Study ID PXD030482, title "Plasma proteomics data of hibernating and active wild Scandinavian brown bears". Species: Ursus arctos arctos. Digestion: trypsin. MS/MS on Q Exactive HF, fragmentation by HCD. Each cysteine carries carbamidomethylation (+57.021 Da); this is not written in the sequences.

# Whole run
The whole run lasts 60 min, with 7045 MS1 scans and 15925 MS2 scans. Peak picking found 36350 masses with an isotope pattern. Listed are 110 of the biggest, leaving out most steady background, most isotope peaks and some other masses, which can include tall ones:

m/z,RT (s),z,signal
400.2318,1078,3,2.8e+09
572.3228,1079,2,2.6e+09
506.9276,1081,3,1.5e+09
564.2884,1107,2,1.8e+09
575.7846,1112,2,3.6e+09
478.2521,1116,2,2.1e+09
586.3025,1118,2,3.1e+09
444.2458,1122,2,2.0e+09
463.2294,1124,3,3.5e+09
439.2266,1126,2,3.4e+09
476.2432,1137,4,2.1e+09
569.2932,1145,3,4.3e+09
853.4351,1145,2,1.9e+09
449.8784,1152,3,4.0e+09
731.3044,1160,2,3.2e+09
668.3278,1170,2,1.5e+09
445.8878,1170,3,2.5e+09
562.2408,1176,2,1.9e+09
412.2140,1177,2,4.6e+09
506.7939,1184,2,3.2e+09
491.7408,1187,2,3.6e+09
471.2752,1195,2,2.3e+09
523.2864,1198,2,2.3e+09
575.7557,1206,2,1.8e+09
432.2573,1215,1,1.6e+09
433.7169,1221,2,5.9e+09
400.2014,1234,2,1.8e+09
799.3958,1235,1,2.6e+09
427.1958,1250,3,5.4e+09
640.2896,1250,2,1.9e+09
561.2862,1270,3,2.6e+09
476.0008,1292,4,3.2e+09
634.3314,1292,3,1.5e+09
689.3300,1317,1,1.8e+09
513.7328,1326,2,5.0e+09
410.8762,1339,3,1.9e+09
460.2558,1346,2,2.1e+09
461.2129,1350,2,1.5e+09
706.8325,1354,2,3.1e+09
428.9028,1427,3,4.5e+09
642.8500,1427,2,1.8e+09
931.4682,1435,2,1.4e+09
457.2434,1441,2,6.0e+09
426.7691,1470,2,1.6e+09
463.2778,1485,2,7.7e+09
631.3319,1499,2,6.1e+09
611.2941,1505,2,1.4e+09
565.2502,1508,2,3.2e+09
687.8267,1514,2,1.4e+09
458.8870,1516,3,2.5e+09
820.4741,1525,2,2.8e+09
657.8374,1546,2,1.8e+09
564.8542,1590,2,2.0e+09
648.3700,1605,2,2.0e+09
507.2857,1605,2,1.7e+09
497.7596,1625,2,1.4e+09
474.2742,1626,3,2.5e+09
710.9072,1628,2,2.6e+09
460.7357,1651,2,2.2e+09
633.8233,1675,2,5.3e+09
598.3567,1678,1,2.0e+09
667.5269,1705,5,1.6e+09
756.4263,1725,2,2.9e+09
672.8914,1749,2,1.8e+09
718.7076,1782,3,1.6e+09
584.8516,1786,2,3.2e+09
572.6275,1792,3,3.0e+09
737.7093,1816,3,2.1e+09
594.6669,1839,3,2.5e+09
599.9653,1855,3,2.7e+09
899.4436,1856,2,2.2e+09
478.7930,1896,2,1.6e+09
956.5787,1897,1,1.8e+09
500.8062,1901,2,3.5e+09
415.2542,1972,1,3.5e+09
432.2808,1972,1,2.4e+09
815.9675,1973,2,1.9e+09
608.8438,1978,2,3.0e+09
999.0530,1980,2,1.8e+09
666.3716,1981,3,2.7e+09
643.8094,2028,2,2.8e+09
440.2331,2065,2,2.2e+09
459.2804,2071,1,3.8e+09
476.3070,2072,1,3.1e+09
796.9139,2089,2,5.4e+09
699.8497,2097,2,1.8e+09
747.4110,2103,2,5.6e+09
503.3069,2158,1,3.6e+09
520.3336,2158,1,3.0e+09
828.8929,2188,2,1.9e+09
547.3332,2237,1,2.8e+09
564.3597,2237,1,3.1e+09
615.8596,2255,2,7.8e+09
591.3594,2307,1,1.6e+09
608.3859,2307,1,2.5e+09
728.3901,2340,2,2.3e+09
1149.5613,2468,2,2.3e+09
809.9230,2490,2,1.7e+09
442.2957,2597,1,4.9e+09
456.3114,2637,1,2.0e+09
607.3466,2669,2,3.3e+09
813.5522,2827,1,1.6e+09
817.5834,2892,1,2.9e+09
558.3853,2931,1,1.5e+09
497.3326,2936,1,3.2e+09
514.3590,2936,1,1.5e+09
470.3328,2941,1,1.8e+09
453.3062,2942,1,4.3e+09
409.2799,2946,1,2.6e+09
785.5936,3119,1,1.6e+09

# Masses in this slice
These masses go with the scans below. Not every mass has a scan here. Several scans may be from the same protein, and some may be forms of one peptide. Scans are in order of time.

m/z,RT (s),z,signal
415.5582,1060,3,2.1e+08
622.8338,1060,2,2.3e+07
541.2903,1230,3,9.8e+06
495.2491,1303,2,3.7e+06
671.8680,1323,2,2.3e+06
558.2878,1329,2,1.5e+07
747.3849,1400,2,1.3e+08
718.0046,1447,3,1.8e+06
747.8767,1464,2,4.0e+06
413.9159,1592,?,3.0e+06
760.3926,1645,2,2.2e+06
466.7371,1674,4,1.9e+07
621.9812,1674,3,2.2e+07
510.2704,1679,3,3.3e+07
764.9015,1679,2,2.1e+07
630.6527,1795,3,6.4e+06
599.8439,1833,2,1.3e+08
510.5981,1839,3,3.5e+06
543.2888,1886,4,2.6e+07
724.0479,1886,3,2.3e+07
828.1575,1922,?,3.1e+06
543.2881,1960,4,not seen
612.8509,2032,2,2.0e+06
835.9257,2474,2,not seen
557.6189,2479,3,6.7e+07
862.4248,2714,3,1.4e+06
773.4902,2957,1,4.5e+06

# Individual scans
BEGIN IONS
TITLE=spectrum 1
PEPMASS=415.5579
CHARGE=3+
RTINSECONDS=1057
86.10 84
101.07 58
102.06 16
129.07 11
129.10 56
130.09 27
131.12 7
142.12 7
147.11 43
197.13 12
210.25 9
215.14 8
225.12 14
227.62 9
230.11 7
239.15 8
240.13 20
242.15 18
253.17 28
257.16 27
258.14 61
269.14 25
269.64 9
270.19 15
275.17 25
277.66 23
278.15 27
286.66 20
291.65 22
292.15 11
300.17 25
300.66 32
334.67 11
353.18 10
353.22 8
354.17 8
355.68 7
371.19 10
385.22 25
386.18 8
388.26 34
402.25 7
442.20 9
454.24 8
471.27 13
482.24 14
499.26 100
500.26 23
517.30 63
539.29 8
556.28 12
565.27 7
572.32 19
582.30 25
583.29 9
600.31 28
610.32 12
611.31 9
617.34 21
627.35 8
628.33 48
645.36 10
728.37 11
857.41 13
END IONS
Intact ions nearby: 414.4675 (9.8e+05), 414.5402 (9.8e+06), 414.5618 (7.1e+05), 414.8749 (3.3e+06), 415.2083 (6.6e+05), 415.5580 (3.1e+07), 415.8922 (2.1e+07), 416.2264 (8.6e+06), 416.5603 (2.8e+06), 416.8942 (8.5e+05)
Peptide: LRDNTQELQK (very high, 99%)
Source protein: Apolipoprotein A-IV (APOA4, A0A8M1FT95, Ursus maritimus)
Peak identities: b4 = 499.26, immonium L/I = 86.10, y4 = 517.30, y2-NH3 = 258.14, immonium Q = 101.07, y1-H2O = 129.10, y5-NH3 = 628.33, y1 = 147.11, y3 = 388.26, b5++ = 300.66, b5 = 600.31, b2-NH3 = 253.17, y2-H2O = 257.16, y1-NH3 = 130.09, b5-H2O = 582.30, y2 = 275.17, b3 = 385.22, b5-H2O++ = 291.65, a5 = 572.32, internal-LQ = 242.15, immonium E = 102.06, b2 = 270.19, b4-NH3 = 482.24, a4 = 471.27, b7 = 857.41, b6 = 728.37, b5-NH3++ = 292.15, y5 = 645.36, internal-QEL = 371.19, y5-H2O = 627.35, internal-RDN = 386.18, internal-TQ = 230.11, b6-H2O++ = 355.68

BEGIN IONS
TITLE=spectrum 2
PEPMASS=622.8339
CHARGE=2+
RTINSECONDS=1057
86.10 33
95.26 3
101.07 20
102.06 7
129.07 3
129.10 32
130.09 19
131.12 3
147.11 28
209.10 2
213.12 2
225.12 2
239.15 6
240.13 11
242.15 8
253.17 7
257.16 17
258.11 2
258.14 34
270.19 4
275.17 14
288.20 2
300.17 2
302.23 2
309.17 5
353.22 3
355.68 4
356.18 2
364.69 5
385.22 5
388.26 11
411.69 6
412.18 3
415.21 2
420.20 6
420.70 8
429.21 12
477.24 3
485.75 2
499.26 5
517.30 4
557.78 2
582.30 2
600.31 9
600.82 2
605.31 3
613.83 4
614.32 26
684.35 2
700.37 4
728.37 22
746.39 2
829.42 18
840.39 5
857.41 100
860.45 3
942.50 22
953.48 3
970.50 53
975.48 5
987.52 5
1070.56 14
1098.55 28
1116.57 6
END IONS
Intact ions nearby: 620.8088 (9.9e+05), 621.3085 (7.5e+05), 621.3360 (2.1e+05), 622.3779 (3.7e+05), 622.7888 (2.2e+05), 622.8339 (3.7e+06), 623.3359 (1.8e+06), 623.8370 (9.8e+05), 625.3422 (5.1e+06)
The same neutral mass as scan 1, in a different charge state and at about the same time. The peaks in common include that scan's b4, b5, b6, b7, y1, y2, y3 and y4.
Peptide: LRDNTQELQK (very high, 99%)
Source protein: Apolipoprotein A-IV (APOA4, A0A8M1FT95, Ursus maritimus)
Peak identities: b7 = 857.41, b8 = 970.50, y2-NH3 = 258.14, immonium L/I = 86.10, y1-H2O = 129.10, b9 = 1098.55, y1 = 147.11, parent-NH3++ = 614.32, a8 = 942.50, b6 = 728.37, immonium Q = 101.07, y1-NH3 = 130.09, a7 = 829.42, y2-H2O = 257.16, a9 = 1070.56, y2 = 275.17, b7++ = 429.21, y3 = 388.26, b5 = 600.31, b7-NH3++ = 420.70, internal-LQ = 242.15, b2-NH3 = 253.17, immonium E = 102.06, b7-H2O++ = 420.20, b3 = 385.22, b6++ = 364.69, b7-NH3 = 840.39, y8 = 975.48, b4 = 499.26, y4 = 517.30, b2 = 270.19, a6 = 700.37, parent-H2O++ = 613.83, b6-H2O++ = 355.68, b8-NH3 = 953.48, b8-NH3++ = 477.24, y7 = 860.45, b5-H2O = 582.30, b8++ = 485.75, y9-NH3++ = 557.78, internal-QE = 258.11, b6-NH3++ = 356.18

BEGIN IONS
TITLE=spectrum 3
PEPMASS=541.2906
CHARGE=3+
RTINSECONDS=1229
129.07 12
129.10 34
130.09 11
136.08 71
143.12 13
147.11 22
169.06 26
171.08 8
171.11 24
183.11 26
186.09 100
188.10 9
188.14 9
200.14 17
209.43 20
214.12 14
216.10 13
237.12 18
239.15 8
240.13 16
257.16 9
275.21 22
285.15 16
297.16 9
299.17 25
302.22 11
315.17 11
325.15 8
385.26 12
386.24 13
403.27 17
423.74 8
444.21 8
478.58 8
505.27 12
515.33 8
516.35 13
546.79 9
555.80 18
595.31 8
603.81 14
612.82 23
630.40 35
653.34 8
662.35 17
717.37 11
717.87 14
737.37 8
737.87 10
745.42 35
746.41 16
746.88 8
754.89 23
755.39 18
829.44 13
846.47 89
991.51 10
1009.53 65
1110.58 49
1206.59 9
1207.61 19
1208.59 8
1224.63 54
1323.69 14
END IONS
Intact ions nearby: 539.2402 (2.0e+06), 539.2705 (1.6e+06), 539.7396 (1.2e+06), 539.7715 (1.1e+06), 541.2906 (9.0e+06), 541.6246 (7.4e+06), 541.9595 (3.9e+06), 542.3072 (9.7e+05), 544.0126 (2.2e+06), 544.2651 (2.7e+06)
Peptide: IGQVNTYTDNLQKK (very high, 99%)
Source protein: Apolipoprotein A-IV (APOA4, A0A8M1FT95, Ursus maritimus)
Peak identities: internal-GQ = 186.09, y7 = 846.47, immonium Y = 136.08, y8 = 1009.53, y10 = 1224.63, y9 = 1110.58, y6 = 745.42, y5 = 630.40, y1-H2O = 129.10, b3 = 299.17, b2 = 171.11, y10++ = 612.82, y13++ = 754.89, y2 = 275.21, y1 = 147.11, y9++ = 555.80, y11++ = 662.35, y3 = 403.27, internal-GQV = 285.15, y12-NH3++ = 717.87, internal-VN = 214.12, y10-H2O++ = 603.81, y11 = 1323.69, y4 = 516.35, internal-NT = 216.10, y7-NH3 = 829.44, a2 = 143.12, y3-NH3 = 386.24, y8++ = 505.27, y3-H2O = 385.26, y12-H2O++ = 717.37, y1-NH3 = 130.09, internal-VNT = 315.17, y9-H2O++ = 546.79, internal-NT-CO = 188.10, internal-QK = 257.16, internal-VNT-H2O = 297.16, y7++ = 423.74, y11-H2O++ = 653.34, b6-H2O = 595.31, internal-TDNL = 444.21

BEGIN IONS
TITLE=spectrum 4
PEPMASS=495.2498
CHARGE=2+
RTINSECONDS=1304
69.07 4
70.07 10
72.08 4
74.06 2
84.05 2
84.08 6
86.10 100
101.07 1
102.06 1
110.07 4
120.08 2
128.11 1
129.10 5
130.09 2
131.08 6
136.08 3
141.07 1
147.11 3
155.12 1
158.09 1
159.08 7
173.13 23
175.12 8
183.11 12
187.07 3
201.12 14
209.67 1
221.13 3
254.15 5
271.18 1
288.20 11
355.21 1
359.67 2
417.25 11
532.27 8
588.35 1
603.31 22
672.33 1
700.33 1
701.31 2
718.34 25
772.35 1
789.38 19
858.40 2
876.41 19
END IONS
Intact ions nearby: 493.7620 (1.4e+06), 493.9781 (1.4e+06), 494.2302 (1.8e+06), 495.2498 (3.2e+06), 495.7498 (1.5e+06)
Peptide: ISAN(+0.98)ADELR (very high, 99%)
Source protein: Apolipoprotein A-IV (APOA4, A0A8M1FT95, Ursus maritimus)
Peak identities: immonium L/I = 86.10, y6 = 718.34, a2 = 173.13, y5 = 603.31, y7 = 789.38, y8 = 876.41, b2 = 201.12, b2-H2O = 183.11, y2 = 288.20, y3 = 417.25, y4 = 532.27, y1 = 175.12, internal-SA = 159.08, internal-SA-CO = 131.08, b3-H2O = 254.15, internal-AN(+0.98) = 187.07, y6-NH3 = 701.31, y8-H2O = 858.40, immonium E-H2O = 84.05, y6++ = 359.67, internal-SA-H2O = 141.07, y7-NH3 = 772.35, immonium E = 102.06, y1-NH3 = 158.09, y6-H2O = 700.33, y2-NH3 = 271.18

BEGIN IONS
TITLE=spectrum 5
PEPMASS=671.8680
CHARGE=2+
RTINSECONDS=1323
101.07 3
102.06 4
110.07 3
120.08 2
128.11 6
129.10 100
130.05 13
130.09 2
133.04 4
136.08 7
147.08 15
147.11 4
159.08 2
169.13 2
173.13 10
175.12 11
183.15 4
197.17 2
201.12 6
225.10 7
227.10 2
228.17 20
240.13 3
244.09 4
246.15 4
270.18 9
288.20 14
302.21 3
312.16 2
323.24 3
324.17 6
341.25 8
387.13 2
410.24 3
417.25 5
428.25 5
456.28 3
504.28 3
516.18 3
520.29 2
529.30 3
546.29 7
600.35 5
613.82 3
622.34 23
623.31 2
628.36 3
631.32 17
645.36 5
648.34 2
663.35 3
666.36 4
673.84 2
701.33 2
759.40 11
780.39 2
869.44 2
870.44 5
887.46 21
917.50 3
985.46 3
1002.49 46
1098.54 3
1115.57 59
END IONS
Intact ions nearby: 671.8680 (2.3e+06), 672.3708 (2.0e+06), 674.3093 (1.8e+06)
Peptide: VKIDQNVEELR (very high, 99%)
Source protein: Apolipoprotein A-IV (APOA4, A0A8M1FT95, Ursus maritimus)
Peak identities: y9 = 1115.57, y8 = 1002.49, y10++ = 622.34, y7 = 887.46, b2 = 228.17, y2 = 288.20, y1 = 175.12, y6 = 759.40, b3 = 341.25, y4 = 546.29, y7-NH3 = 870.44, y5 = 645.36, y3 = 417.25, internal-DQ = 244.09, immonium E = 102.06, immonium Q = 101.07, b3-H2O = 323.24, b4 = 456.28, parent-NH3++ = 663.35, y9-NH3 = 1098.54, y10-NH3++ = 613.82, y8-NH3 = 985.46, y7-H2O = 869.44

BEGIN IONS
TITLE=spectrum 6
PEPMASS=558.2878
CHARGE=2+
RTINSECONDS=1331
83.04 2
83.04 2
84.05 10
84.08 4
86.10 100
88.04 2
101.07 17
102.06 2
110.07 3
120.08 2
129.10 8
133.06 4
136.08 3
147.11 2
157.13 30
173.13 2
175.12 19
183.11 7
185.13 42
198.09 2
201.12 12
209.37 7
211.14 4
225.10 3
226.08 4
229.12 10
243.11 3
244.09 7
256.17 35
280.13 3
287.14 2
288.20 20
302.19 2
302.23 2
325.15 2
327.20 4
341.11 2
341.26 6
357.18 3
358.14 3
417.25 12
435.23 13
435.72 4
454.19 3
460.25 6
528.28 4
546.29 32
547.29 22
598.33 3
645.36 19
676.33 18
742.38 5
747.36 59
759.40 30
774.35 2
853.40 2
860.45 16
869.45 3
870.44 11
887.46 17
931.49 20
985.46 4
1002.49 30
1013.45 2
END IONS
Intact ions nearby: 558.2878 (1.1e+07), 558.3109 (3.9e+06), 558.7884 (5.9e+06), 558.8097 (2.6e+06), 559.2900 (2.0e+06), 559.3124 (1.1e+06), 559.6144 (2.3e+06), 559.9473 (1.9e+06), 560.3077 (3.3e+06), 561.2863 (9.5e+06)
Against scan 5, the neutral mass is about 227.16 Da lighter. The peaks in common include that scan's y1, y2, y3, y4, y5, y6, y7 and y8. Moved by the same mass: that scan's b4 to 229.12 (b2 here).
Peptide: IDQNVEELR (very high, 99%)
Source protein: Apolipoprotein A-IV (APOA4, A0A8M1FT95, Ursus maritimus)
Peak identities: immonium L/I = 86.10, y4 = 546.29, y6 = 759.40, y8 = 1002.49, y2 = 288.20, y1 = 175.12, y5 = 645.36, y7 = 887.46, immonium Q = 101.07, y7-H2O++ = 435.23, y3 = 417.25, a2 = 201.12, y7-NH3 = 870.44, immonium E-H2O = 84.05, b2 = 229.12, internal-DQ = 244.09, y6-NH3 = 742.38, y4-H2O = 528.28, y7-NH3++ = 435.72, y8-NH3 = 985.46, internal-QN = 243.11, y7-H2O = 869.45, internal-DQN = 358.14, b3 = 357.18, b4-NH3 = 454.19, immonium D = 88.04, immonium E = 102.06
Another precursor seems to contribute: LAAIAESGVER/2 at m/z 558.31, with b2 = 185.13, b3 = 256.17, y4 = 460.25, y5 = 547.29, y6 = 676.33, y7 = 747.36, y8 = 860.45, y9 = 931.49

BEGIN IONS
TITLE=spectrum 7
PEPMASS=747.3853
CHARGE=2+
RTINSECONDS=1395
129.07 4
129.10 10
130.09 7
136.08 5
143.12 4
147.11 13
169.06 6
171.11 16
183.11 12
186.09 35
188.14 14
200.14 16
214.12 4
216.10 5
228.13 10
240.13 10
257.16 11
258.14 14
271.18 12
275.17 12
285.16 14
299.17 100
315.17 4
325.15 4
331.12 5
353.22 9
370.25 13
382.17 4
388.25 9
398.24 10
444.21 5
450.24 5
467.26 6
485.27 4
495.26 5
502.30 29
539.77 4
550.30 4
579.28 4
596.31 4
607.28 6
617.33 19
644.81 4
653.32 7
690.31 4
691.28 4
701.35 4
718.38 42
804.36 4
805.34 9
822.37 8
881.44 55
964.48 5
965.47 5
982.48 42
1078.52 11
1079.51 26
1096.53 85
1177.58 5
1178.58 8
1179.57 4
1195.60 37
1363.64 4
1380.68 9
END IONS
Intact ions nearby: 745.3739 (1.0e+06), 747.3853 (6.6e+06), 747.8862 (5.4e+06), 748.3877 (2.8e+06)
Compared with scan 3, this peptide measures about 128.09 Da lighter. The peaks in common include that scan's b2, b3 and y1. Moved by the same mass: scan 3's y3 to 275.17 (y2 here), y4 to 388.25 (y3 here), y5 to 502.30 (y4 here), y6 to 617.33 (y5 here), y7 to 718.38 (y6 here).
Peptide: IGQVNTYTDNLQK (very high, 99%)
Source protein: Apolipoprotein A-IV (APOA4, A0A8M1FT95, Ursus maritimus)
Peak identities: b3 = 299.17, y9 = 1096.53, y7 = 881.44, y6 = 718.38, y8 = 982.48, y10 = 1195.60, internal-GQ = 186.09, y4 = 502.30, y9-NH3 = 1079.51, y5 = 617.33, internal-QV-CO = 200.14, b2 = 171.11, y2-NH3 = 258.14, internal-GQV = 285.16, y1 = 147.11, y3-H2O = 370.25, y2 = 275.17, a3 = 271.18, y2-H2O = 257.16, y9-H2O = 1078.52, b4 = 398.24, y1-H2O = 129.10, internal-QV = 228.13, y12 = 1380.68, y3 = 388.25, y10-NH3 = 1178.58, y11-H2O++ = 653.32, y1-NH3 = 130.09, immonium Y = 136.08, internal-NT = 216.10, internal-TDNL = 444.21, b5-NH3 = 495.26, y8-H2O = 964.48, y10-H2O = 1177.58, internal-TDN = 331.12, y4-NH3 = 485.27, internal-VN = 214.12, a2 = 143.12, y6-NH3 = 701.35, y9-H2O++ = 539.77, internal-VNT = 315.17, y12-NH3 = 1363.64

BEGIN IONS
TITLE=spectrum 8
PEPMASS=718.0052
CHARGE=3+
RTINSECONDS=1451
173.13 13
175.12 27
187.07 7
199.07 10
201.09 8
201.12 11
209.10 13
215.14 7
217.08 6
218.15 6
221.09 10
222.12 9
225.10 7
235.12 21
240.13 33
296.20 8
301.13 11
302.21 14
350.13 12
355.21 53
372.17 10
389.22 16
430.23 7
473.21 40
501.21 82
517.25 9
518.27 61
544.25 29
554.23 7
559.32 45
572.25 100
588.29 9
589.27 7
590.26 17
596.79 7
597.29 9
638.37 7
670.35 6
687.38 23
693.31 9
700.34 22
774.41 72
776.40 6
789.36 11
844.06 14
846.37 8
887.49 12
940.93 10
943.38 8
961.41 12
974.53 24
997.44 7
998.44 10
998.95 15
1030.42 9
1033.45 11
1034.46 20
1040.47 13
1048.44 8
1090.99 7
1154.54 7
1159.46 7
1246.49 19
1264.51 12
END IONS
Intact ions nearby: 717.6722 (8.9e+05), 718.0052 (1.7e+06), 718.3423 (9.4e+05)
Peptide: HPGPQAEEDSESLSQGLVDR with an M+1 precursor (very high, 99%)
Source protein: Chromogranin-A (CHGA, A0A452RFS8, Ursus americanus)
Peak identities: y7 = 774.41, y5 = 559.32, y1 = 175.12, y9 = 974.53, y6 = 687.38, b2 = 235.12, b12-H2O = 1246.49, y3 = 389.22, y19-NH3++ = 998.95, b12 = 1264.51, b9 = 961.41, y8 = 887.49, b5 = 517.25, b6 = 588.29, b10-H2O = 1030.42, b8 = 846.37, b9-H2O = 943.38, b10 = 1048.44, b11-H2O = 1159.46, y6-NH3 = 670.35

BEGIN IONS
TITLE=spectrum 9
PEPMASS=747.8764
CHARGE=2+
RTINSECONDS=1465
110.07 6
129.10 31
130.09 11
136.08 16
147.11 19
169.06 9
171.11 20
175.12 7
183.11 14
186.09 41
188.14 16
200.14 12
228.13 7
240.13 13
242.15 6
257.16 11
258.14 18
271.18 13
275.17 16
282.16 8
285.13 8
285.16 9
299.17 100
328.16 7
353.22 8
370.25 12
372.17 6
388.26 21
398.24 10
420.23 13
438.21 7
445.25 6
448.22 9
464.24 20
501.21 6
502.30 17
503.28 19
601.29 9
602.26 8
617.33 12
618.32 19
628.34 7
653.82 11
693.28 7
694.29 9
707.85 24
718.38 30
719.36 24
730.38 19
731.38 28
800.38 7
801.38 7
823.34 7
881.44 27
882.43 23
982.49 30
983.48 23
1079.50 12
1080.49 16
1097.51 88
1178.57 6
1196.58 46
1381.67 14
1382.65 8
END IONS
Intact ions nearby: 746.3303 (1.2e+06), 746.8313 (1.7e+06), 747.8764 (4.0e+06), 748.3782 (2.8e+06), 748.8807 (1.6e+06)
Against scan 7, the neutral mass is about 0.98 Da heavier. Recurring here: scan 7's y1, y2, y3, y4, y5, y6, y7 and y8. Shifted by that mass: that scan's y9 to 1097.51, y10 to 1196.58, y12 to 1381.67.
Peptide: IGQVN(+0.98)TYTDNLQK (high, 85%); IGQVNTYTDN(+0.98)LQK (very low, 10%)
The doubt is over which residue is modified.
Source protein: Apolipoprotein A-IV (APOA4, A0A8M1FT95, Ursus maritimus)
Peak identities, assuming the first: b3 = 299.17, y9 = 1097.51, y10 = 1196.58, internal-GQ = 186.09, y1-H2O = 129.10, y8 = 982.49, y6 = 718.38, y7 = 881.44, y3 = 388.26, b2 = 171.11, y1 = 147.11, y2-NH3 = 258.14, y4 = 502.30, immonium Y = 136.08, y2 = 275.17, y9-NH3 = 1080.49, y12 = 1381.67, a3 = 271.18, y9-H2O = 1079.50, y5 = 617.33, internal-QV-CO = 200.14, y3-H2O = 370.25, y1-NH3 = 130.09, y2-H2O = 257.16, y11-H2O++ = 653.82, b4 = 398.24, internal-GQV = 285.16, internal-QV = 228.13, internal-LQ = 242.15, y10-H2O = 1178.57

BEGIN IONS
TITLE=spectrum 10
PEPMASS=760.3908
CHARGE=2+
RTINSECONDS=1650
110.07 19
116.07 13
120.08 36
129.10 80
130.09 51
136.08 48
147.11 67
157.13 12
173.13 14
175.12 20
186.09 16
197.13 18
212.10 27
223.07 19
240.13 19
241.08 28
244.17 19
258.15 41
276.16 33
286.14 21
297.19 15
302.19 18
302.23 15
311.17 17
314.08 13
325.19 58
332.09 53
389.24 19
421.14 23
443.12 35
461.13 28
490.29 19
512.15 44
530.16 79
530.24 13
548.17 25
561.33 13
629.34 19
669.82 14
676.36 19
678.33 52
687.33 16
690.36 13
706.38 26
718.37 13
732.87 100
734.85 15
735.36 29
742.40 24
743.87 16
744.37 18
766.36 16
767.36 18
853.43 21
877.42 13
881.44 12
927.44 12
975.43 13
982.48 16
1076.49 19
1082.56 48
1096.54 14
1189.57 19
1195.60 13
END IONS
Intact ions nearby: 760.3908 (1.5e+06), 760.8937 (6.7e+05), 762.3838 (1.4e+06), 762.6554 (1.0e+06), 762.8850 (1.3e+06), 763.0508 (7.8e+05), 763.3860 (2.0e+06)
Against scan 7, the neutral mass is about 26.01 Da heavier. The peaks in common include that scan's y1, y6, y7, y8, y9 and y10. Moved by the same mass: scan 7's b2 to 197.13, b3 to 325.19.
Peptide: (+26.02)-IGQVNTYTDNLQK (high, 85%); another sequence or form (very low, 15%)
Source protein: Apolipoprotein A-IV (APOA4, A0A8M1FT95, Ursus maritimus)
Peak identities: y1-H2O = 129.10, y1 = 147.11, b3 = 325.19, y1-NH3 = 130.09, immonium Y = 136.08, y2-NH3 = 258.15, b2 = 197.13, y8 = 982.48, a3 = 297.19, y9 = 1096.54, y6 = 718.37, y10 = 1195.60, y7 = 881.44

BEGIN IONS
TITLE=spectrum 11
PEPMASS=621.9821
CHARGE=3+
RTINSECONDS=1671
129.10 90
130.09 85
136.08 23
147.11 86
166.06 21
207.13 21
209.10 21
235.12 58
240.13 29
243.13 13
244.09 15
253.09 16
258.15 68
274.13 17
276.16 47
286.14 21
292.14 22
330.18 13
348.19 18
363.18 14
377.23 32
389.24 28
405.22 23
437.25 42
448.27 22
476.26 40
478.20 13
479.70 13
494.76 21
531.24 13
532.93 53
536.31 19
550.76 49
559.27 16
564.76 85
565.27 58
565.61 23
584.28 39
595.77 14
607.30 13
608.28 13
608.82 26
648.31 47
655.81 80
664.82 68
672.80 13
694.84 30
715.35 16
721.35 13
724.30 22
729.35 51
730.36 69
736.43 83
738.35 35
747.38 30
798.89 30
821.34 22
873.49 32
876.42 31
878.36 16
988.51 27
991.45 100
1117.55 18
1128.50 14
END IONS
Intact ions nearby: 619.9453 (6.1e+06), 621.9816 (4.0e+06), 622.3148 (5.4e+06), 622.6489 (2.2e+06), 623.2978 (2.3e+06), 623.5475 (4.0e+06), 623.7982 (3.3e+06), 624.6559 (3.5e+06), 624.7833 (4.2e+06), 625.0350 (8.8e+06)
Peptide: LGPHAGDVEDHLSFLEK (very high, 99%)
Source protein: Apolipoprotein A-IV (APOA4, A0A8M1FT95, Ursus maritimus)
Peak identities: b10 = 991.45, y1-H2O = 129.10, y1 = 147.11, y1-NH3 = 130.09, b11++ = 564.76, y6 = 736.43, b13-H2O++ = 655.81, y13++ = 730.36, y2-H2O = 258.15, b13++ = 664.82, internal-PH = 235.12, y14+++ = 532.93, b14-H2O++ = 729.35, y9-NH3++ = 550.76, y2 = 276.16, b7 = 648.31, y7++ = 437.25, b5 = 476.26, y16+++ = 584.28, b14++ = 738.35, y7 = 873.49, a4 = 377.23, b9 = 876.42, b8 = 747.38, y12++ = 694.84, y14++ = 798.89, y3 = 389.24, y8 = 988.51, y10++ = 608.82, b4 = 405.22, a5 = 448.27, internal-GPH = 292.14, y8++ = 494.76, internal-HA = 209.10, internal-PH-CO = 207.13, y4 = 536.31, internal-LSF = 348.19, y9 = 1117.55, internal-DH = 253.09, y9++ = 559.27, internal-AGD = 244.09, internal-GPHA = 363.18, b11 = 1128.50, internal-LSF-H2O = 330.18, internal-PHAGD = 478.20, y13-H2O++ = 721.35, internal-LE = 243.13

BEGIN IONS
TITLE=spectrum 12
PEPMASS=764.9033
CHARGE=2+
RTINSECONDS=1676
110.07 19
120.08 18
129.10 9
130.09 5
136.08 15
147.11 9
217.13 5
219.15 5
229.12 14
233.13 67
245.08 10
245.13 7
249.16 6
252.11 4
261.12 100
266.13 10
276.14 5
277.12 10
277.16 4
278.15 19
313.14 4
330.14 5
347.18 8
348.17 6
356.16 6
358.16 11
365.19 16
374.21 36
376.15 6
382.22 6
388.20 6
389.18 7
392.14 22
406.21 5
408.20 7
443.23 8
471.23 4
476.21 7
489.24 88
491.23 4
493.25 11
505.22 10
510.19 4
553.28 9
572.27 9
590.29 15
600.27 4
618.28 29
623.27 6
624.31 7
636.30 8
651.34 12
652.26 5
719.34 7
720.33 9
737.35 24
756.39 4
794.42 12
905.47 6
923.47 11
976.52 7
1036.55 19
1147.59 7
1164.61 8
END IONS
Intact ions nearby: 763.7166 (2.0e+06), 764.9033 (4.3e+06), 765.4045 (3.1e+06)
Peptide: LNHQLEGLAFQMK (very high, 99%)
Source protein: Apolipoprotein A-IV (APOA4, A0A8M1FT95, Ursus maritimus)
Peak identities: y2-NH3 = 261.12, y2 = 278.15, y9 = 1036.55, immonium H = 110.07, immonium F = 120.08, b3 = 365.19, y11++ = 651.34, y7 = 794.42, y8 = 923.47, b4 = 493.25, y4 = 553.28, y1-H2O = 129.10, y1 = 147.11, y10 = 1164.61, b3-H2O = 347.18, b9 = 976.52, y10-NH3 = 1147.59, y3-NH3 = 389.18, y5 = 624.31, y3-H2O = 388.20, b3-NH3 = 348.17, y3 = 406.21, y1-NH3 = 130.09, parent-NH3++ = 756.39

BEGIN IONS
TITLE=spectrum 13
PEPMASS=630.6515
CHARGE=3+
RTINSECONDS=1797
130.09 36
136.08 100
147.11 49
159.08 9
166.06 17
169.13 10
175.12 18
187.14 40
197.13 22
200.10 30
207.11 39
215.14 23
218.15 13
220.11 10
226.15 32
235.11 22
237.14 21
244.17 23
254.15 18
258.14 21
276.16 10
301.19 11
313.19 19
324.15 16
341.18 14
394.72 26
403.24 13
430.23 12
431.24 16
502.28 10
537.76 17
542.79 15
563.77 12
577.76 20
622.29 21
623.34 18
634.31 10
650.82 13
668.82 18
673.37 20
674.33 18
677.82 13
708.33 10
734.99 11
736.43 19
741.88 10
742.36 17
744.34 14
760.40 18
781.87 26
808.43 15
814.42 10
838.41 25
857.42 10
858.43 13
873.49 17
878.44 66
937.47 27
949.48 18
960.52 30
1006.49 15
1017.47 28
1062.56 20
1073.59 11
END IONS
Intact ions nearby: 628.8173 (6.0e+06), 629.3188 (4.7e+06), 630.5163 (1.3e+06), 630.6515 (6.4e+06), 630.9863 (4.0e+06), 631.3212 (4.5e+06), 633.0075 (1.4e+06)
Compared with scan 11, the neutral mass is about 26.01 Da heavier. Recurring here: that scan's y1, y2, y6 and y7. Shifted by that mass, divided by the ion's charge: that scan's b4 to 431.24, b5 to 502.28, b7 to 674.33, b10 to 1017.47, b11++ to 577.76.
Peptide: (+26.02)-LGPHAGDVEDHLSFLEK (high, 90%)
Source protein: Apolipoprotein A-IV (APOA4, A0A8M1FT95, Ursus maritimus)
Peak identities: y1 = 147.11, y1-NH3 = 130.09, b10 = 1017.47, y15-H2O++ = 838.41, b2 = 197.13, y2-H2O = 258.14, b11++ = 577.76, y6 = 736.43, b13-H2O++ = 668.82, b7 = 674.33, y5 = 623.34, b14-H2O++ = 742.36, y7 = 873.49, b4 = 431.24, b13++ = 677.82, a4 = 403.24, y2 = 276.16, b12++ = 634.31, a2 = 169.13, b5 = 502.28

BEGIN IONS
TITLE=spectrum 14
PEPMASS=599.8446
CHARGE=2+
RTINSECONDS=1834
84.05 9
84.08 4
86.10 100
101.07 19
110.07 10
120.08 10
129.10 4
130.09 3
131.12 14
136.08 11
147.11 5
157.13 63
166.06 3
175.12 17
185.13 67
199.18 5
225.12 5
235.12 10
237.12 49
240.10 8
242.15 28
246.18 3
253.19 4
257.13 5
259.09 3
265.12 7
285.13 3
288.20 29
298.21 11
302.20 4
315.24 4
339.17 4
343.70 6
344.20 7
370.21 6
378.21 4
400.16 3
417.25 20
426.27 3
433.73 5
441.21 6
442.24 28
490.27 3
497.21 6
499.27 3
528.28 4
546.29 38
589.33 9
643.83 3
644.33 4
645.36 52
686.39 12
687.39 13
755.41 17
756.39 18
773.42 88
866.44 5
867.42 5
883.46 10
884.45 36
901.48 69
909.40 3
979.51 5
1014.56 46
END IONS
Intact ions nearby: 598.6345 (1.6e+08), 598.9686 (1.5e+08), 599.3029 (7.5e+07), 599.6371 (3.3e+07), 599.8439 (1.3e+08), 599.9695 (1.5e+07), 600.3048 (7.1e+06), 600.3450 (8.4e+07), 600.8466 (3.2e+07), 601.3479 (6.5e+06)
Peptide: ALLQQVEELR (very high, 99%)
Source protein: Apolipoprotein A-IV (APOA4, A0A8M1FT95, Ursus maritimus)
Peak identities: immonium L/I = 86.10, y6 = 773.42, y7 = 901.48, b2 = 185.13, a2 = 157.13, y5 = 645.36, y8 = 1014.56, y4 = 546.29, y7-NH3 = 884.45, y2 = 288.20, y7-H2O++ = 442.24, internal-LQ = 242.15, y3 = 417.25, immonium Q = 101.07, y6-NH3 = 756.39, y6-H2O = 755.41, y1 = 175.12, b3 = 298.21, y7-H2O = 883.46, immonium E-H2O = 84.05, internal-LQQ = 370.21, internal-QQ = 257.13, y6-H2O++ = 378.21, y4-H2O = 528.28, b4 = 426.27, y8-NH3++ = 499.27, internal-EE = 259.09

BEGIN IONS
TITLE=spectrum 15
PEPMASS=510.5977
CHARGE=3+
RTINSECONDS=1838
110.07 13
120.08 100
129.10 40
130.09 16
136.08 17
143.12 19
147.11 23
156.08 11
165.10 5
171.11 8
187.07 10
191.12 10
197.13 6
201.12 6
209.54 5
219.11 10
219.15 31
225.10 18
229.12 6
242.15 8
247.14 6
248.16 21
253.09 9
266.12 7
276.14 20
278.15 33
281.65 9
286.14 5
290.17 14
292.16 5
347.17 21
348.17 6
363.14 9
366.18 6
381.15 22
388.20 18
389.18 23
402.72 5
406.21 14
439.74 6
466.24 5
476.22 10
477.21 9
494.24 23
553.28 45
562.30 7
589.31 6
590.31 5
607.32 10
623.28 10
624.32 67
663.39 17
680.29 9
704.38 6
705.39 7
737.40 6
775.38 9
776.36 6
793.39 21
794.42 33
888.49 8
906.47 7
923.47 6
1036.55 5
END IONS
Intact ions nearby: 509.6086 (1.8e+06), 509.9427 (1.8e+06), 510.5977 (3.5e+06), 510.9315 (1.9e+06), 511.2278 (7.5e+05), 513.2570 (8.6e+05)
Against scan 12, this peptide measures about 0.98 Da heavier. Shared peaks include that scan's y1, y2, y3, y4, y5, y7, y8 and y9. Shifted by that mass: that scan's b3 to 366.18, b4 to 494.24.
Peptide: LN(+0.98)HQLEGLAFQMK (very high, 98%)
Source protein: Apolipoprotein A-IV (APOA4, A0A8M1FT95, Ursus maritimus)
Peak identities: immonium F = 120.08, y5 = 624.32, y4 = 553.28, y1-H2O = 129.10, y2 = 278.15, y7 = 794.42, b4 = 494.24, y3-NH3 = 389.18, y1 = 147.11, internal-N(+0.98)HQ = 381.15, internal-AFQ = 347.17, b7 = 793.39, internal-FQ = 276.14, internal-GL-CO = 143.12, internal-N(+0.98)H-CO = 225.10, y3-H2O = 388.20, y1-NH3 = 130.09, y3 = 406.21, immonium H = 110.07, internal-EG = 187.07, internal-AF-CO = 191.12, b4-H2O = 476.22, internal-AF = 219.11, b5 = 607.32, b7-H2O = 775.38, internal-N(+0.98)H = 253.09, b4-NH3 = 477.21, internal-GL = 171.11, internal-QL = 242.15, internal-HQ = 266.12, b8 = 906.47, b3 = 366.18, b5-H2O = 589.31, b3-H2O = 348.17, y8 = 923.47, y6 = 737.40, a2 = 201.12, b2 = 229.12, b7-NH3 = 776.36, y9 = 1036.55, a4 = 466.24

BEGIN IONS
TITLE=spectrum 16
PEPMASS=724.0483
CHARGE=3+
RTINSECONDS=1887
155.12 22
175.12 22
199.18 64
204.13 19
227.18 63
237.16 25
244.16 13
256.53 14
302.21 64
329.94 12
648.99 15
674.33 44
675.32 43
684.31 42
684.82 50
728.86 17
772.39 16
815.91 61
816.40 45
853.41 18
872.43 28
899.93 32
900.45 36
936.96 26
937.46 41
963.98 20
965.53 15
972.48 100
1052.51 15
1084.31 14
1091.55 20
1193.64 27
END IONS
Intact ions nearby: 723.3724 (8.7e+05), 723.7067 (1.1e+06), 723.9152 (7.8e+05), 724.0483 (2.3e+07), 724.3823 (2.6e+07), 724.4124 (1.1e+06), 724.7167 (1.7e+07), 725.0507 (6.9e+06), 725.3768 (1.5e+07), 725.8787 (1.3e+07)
Peptide: LLAELSSHLDQQVEEFRR (high, 90%)
Source protein: Apolipoprotein A-IV (APOA4, A0A8M1FT95, Ursus maritimus)
Peak identities: y16++ = 972.48, a2 = 199.18, b2 = 227.18, y13++ = 815.91, y15++ 13C = 937.46, y14++ = 872.43, y15++ = 936.96, y1 = 175.12, y8 = 1091.55, y16-NH3++ = 963.98, y11++ = 728.86, y12++ = 772.39

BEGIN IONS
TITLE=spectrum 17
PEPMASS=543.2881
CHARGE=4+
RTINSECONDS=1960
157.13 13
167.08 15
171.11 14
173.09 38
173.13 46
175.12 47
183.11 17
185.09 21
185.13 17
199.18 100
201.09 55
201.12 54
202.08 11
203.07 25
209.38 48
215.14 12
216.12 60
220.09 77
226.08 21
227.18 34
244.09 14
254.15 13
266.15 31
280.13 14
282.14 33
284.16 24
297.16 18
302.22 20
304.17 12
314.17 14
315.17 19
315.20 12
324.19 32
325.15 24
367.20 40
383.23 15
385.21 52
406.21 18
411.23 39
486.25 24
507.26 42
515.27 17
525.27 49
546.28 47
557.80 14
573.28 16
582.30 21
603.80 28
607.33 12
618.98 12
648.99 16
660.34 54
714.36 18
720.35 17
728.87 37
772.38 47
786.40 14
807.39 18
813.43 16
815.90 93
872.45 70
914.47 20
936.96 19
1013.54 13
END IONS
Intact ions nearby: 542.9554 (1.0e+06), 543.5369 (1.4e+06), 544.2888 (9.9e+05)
Same neutral mass as scan 16, at another charge. The peaks in common include that scan's b2, y1, y11++, y12++, y13++, y14++ and y15++.
Peptide: LLAELSSHLDQQVEEFRR (very high, 99%)
Source protein: Apolipoprotein A-IV (APOA4, A0A8M1FT95, Ursus maritimus)
Peak identities: a2 = 199.18, y13++ = 815.90, y14++ = 872.45, y10++ = 660.34, y8++ = 546.28, y1 = 175.12, y12++ = 772.38, y11++ = 728.87, b2 = 227.18, y9++ = 603.80, y11+++ = 486.25, y15++ = 936.96, y13-NH3++ = 807.39, y11-NH3++ = 720.35, internal-LAE = 314.17, y4 = 607.33, y4++ = 304.17

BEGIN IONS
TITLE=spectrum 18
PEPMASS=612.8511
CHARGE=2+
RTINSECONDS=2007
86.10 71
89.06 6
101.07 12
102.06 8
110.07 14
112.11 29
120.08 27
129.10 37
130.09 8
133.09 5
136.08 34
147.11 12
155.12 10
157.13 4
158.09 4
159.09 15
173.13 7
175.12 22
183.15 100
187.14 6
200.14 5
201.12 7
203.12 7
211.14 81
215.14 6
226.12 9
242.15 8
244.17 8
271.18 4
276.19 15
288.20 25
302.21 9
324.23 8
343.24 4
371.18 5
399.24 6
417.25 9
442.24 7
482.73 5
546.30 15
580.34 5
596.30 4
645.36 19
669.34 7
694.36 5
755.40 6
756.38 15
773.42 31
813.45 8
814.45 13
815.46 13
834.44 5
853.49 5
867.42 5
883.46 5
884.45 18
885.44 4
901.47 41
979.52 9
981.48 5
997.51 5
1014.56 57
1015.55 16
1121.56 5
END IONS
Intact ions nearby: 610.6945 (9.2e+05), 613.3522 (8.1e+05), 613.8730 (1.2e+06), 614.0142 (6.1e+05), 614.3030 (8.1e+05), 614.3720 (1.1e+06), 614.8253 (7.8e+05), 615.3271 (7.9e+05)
Compared with scan 14, this peptide measures about 26.01 Da heavier. Recurring here: scan 14's y1, y2, y3, y5, y6, y7 and y8. Shifted by that mass: scan 14's b2 to 211.14, b3 to 324.23.
Peptide: (+26.02)-ALLQQVEELR (high, 85%); another sequence or form (very low, 15%)
Source protein: Apolipoprotein A-IV (APOA4, A0A8M1FT95, Ursus maritimus)
Peak identities: a2 = 183.15, b2 = 211.14, immonium L/I = 86.10, y8 = 1014.56, y7 = 901.47, y6 = 773.42, y2 = 288.20, y1 = 175.12, y5 = 645.36, y7-NH3 = 884.45, immonium Q = 101.07, y3 = 417.25, b3 = 324.23, immonium E = 102.06, internal-LQ = 242.15, y7-H2O++ = 442.24, y6-H2O = 755.40, y3-H2O = 399.24, y7-H2O = 883.46, b5 = 580.34, y1-NH3 = 158.09, y2-NH3 = 271.18

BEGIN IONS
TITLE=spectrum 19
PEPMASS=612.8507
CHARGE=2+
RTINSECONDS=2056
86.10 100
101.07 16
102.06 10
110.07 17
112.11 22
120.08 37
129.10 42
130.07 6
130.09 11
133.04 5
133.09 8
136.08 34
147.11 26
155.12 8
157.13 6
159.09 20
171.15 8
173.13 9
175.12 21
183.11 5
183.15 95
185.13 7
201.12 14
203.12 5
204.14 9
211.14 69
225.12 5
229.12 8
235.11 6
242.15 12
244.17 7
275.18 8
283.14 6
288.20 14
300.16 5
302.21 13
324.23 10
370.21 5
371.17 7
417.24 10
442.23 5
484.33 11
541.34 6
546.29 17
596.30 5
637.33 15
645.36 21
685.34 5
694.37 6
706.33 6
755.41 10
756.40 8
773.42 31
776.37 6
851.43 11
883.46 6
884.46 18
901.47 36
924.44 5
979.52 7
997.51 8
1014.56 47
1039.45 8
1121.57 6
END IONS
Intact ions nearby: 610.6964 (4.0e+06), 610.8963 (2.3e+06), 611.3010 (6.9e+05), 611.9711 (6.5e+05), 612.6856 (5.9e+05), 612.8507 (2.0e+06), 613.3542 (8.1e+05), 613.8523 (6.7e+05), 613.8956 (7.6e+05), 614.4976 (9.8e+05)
The same precursor as scan 18. Shared peaks include scan 18's b3, y1, y2, y3, y5, y6, y7 and y8.
Peptide: (+26.02)-ALLQQVEELR (moderate, 80%); another sequence or form (very low, 20%)
Source protein: Apolipoprotein A-IV (APOA4, A0A8M1FT95, Ursus maritimus), if the peptide is right
Peak identities: immonium L/I = 86.10, a2 = 183.15, b2 = 211.14, y8 = 1014.56, y7 = 901.47, y6 = 773.42, y1 = 175.12, y5 = 645.36, y7-NH3 = 884.46, y4 = 546.29, immonium Q = 101.07, internal-VE-CO = 201.12, y2 = 288.20, internal-LQ = 242.15, b3 = 324.23, y3 = 417.24, y6-H2O = 755.41, immonium E = 102.06, internal-VE = 229.12, y7-H2O = 883.46, y7-H2O++ = 442.23, internal-LQQ = 370.21

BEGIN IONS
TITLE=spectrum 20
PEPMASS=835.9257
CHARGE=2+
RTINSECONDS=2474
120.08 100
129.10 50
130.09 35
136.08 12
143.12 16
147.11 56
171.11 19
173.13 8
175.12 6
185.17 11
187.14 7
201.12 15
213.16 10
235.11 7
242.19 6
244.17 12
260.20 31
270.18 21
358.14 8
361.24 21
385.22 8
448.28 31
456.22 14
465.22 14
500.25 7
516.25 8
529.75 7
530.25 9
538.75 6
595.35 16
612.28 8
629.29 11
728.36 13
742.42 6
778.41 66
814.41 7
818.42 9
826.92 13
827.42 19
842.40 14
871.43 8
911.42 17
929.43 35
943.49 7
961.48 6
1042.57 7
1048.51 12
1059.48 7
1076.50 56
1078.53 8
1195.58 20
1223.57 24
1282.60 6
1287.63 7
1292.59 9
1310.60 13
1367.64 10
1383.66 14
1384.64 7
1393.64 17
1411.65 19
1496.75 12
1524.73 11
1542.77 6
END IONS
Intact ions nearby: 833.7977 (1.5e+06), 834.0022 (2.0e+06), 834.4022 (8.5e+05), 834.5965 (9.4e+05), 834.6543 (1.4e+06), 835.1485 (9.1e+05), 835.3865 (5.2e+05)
Peptide: DLRDEVNSFFSTLK (very high, 99%)
Source protein: Apolipoprotein A-IV (APOA4, A0A8M1FT95, Ursus maritimus)
Peak identities: immonium F = 120.08, y13++ = 778.41, b9 = 1076.50, y1 = 147.11, y1-H2O = 129.10, y1-NH3 = 130.09, b8 = 929.43, y2 = 260.20, y4 = 448.28, b10 = 1223.57, y3 = 361.24, a10 = 1195.58, b12 = 1411.65, parent-NH3++ = 827.42, b12-H2O = 1393.64, b8-H2O = 911.42, y5 = 595.35, a2 = 201.12, b8++ = 465.22, a12 = 1383.66, b8-H2O++ = 456.22, b7 = 842.40, b11 = 1310.60, parent-H2O++ = 826.92, b6 = 728.36, a9 = 1048.51, b13 = 1524.73, b5 = 629.29, b11-H2O = 1292.59, b9-H2O++ 13C = 530.25, b3 = 385.22, b9-NH3 = 1059.48, b4 = 500.25, y8 = 943.49, b9-H2O++ = 529.75, internal-SF = 235.11, a7 = 814.41, y2-H2O = 242.19, a11 = 1282.60, b9++ = 538.75

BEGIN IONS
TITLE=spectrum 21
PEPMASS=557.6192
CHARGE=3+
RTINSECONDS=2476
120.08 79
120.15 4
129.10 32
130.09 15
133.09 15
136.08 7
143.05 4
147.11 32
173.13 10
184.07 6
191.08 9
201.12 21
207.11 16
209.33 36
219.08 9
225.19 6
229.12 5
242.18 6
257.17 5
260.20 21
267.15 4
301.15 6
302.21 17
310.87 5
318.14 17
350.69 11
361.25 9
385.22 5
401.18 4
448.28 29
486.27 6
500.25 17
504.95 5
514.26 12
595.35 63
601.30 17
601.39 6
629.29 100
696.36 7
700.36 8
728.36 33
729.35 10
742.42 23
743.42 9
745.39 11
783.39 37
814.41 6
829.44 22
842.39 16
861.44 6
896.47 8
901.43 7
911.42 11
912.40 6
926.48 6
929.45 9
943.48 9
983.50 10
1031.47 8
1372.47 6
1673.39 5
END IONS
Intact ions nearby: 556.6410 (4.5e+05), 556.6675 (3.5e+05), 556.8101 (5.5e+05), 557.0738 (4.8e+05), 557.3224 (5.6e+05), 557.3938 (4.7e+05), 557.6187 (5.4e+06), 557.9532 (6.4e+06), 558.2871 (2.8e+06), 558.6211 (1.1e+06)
Same neutral mass as scan 20, in a different charge state and at about the same time. Shared peaks include scan 20's b7, b8, y1, y2, y3, y4, y5 and y8.
Peptide: DLRDEVNSFFSTLK (very high, 99%)
Source protein: Apolipoprotein A-IV (APOA4, A0A8M1FT95, Ursus maritimus)
Peak identities: b5 = 629.29, immonium F = 120.08, y5 = 595.35, b6 = 728.36, y1-H2O = 129.10, y1 = 147.11, y4 = 448.28, y6 = 742.42, y7 = 829.44, a2 = 201.12, y2 = 260.20, a5 = 601.30, b4 = 500.25, b7 = 842.39, y1-NH3 = 130.09, internal-LRDE = 514.26, b8-H2O = 911.42, y3 = 361.25, y8 = 943.48, b8 = 929.45, a6 = 700.36, a7 = 814.41, b8-NH3 = 912.40, b2 = 229.12, b3 = 385.22, internal-RDE = 401.18

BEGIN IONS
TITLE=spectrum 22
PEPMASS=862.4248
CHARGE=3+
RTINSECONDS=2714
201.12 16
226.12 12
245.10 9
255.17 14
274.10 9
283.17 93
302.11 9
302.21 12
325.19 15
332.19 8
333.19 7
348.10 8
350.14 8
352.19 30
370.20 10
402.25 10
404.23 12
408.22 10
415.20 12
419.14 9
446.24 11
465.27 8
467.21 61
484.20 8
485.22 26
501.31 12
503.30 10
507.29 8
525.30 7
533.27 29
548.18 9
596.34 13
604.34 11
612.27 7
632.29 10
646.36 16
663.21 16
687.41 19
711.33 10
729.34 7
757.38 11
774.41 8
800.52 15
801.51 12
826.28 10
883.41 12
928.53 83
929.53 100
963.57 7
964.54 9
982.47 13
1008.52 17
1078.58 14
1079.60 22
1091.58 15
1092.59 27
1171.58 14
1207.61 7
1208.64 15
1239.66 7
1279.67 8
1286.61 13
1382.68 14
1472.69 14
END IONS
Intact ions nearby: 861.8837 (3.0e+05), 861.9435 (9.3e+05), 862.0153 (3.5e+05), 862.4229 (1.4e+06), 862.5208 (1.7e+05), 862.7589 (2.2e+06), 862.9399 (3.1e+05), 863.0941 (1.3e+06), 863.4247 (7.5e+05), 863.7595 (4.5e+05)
Peptide: EVSADQVATVLWDYFSQLSNNAK (high, 90%)
Source protein: Apolipoprotein A-IV (APOA4, A0A8M1FT95, Ursus maritimus)
Peak identities: y5 = 533.27, y9 = 1008.52, y6 = 646.36, a2 = 201.12, y12 = 1472.69, y10 = 1171.58, y11 = 1286.61, b10-H2O = 982.47, b9-H2O = 883.41, y4 = 446.24, y7-NH3 = 757.38, b7-H2O = 711.33, y7 = 774.41, y3 = 332.19, b5-H2O = 484.20, b6-H2O = 612.27, b7 = 729.34

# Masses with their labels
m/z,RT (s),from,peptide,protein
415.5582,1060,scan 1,LRDNTQELQK,APOA4
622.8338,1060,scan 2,LRDNTQELQK,APOA4
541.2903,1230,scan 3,IGQVNTYTDNLQKK,APOA4
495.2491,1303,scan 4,ISAN(+0.98)ADELR,APOA4
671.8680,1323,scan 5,VKIDQNVEELR,APOA4
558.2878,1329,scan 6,IDQNVEELR,APOA4
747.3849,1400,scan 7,IGQVNTYTDNLQK,APOA4
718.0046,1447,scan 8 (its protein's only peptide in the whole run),HPGPQAEEDSESLSQGLVDR with an M+1 precursor,CHGA (rests on one peptide)
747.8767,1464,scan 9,IGQVN(+0.98)TYTDNLQK (site uncertain),APOA4
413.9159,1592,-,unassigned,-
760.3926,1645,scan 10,(+26.02)-IGQVNTYTDNLQK,APOA4
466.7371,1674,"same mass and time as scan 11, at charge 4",LGPHAGDVEDHLSFLEK,APOA4
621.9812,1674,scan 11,LGPHAGDVEDHLSFLEK,APOA4
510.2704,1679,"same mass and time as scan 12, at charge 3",LNHQLEGLAFQMK,APOA4
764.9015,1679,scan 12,LNHQLEGLAFQMK,APOA4
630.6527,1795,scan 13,(+26.02)-LGPHAGDVEDHLSFLEK,APOA4
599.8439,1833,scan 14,ALLQQVEELR,APOA4
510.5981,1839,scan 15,LN(+0.98)HQLEGLAFQMK,APOA4
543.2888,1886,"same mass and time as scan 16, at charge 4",LLAELSSHLDQQVEEFRR,APOA4
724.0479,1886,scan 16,LLAELSSHLDQQVEEFRR,APOA4
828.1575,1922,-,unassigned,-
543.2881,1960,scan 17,LLAELSSHLDQQVEEFRR,APOA4
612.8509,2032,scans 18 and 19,(+26.02)-ALLQQVEELR,APOA4
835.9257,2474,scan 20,DLRDEVNSFFSTLK,APOA4
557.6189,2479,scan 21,DLRDEVNSFFSTLK,APOA4
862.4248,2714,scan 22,EVSADQVATVLWDYFSQLSNNAK,APOA4
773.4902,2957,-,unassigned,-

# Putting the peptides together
- Scans 1, 2, 3, 4, 5, 6, 7, 9, 10, 11, 12, 13, 14, 15, 16, 17, 18, 20, 21 and 22: 12 peptides of Apolipoprotein A-IV (APOA4, A0A8M1FT95, Ursus maritimus). These scans cover residues 21-43, 66-79, 210-220, 234-246, 256-264, 278-305, 317-326 and 329-359 of its 382 residues. Scan 19 may belong here too.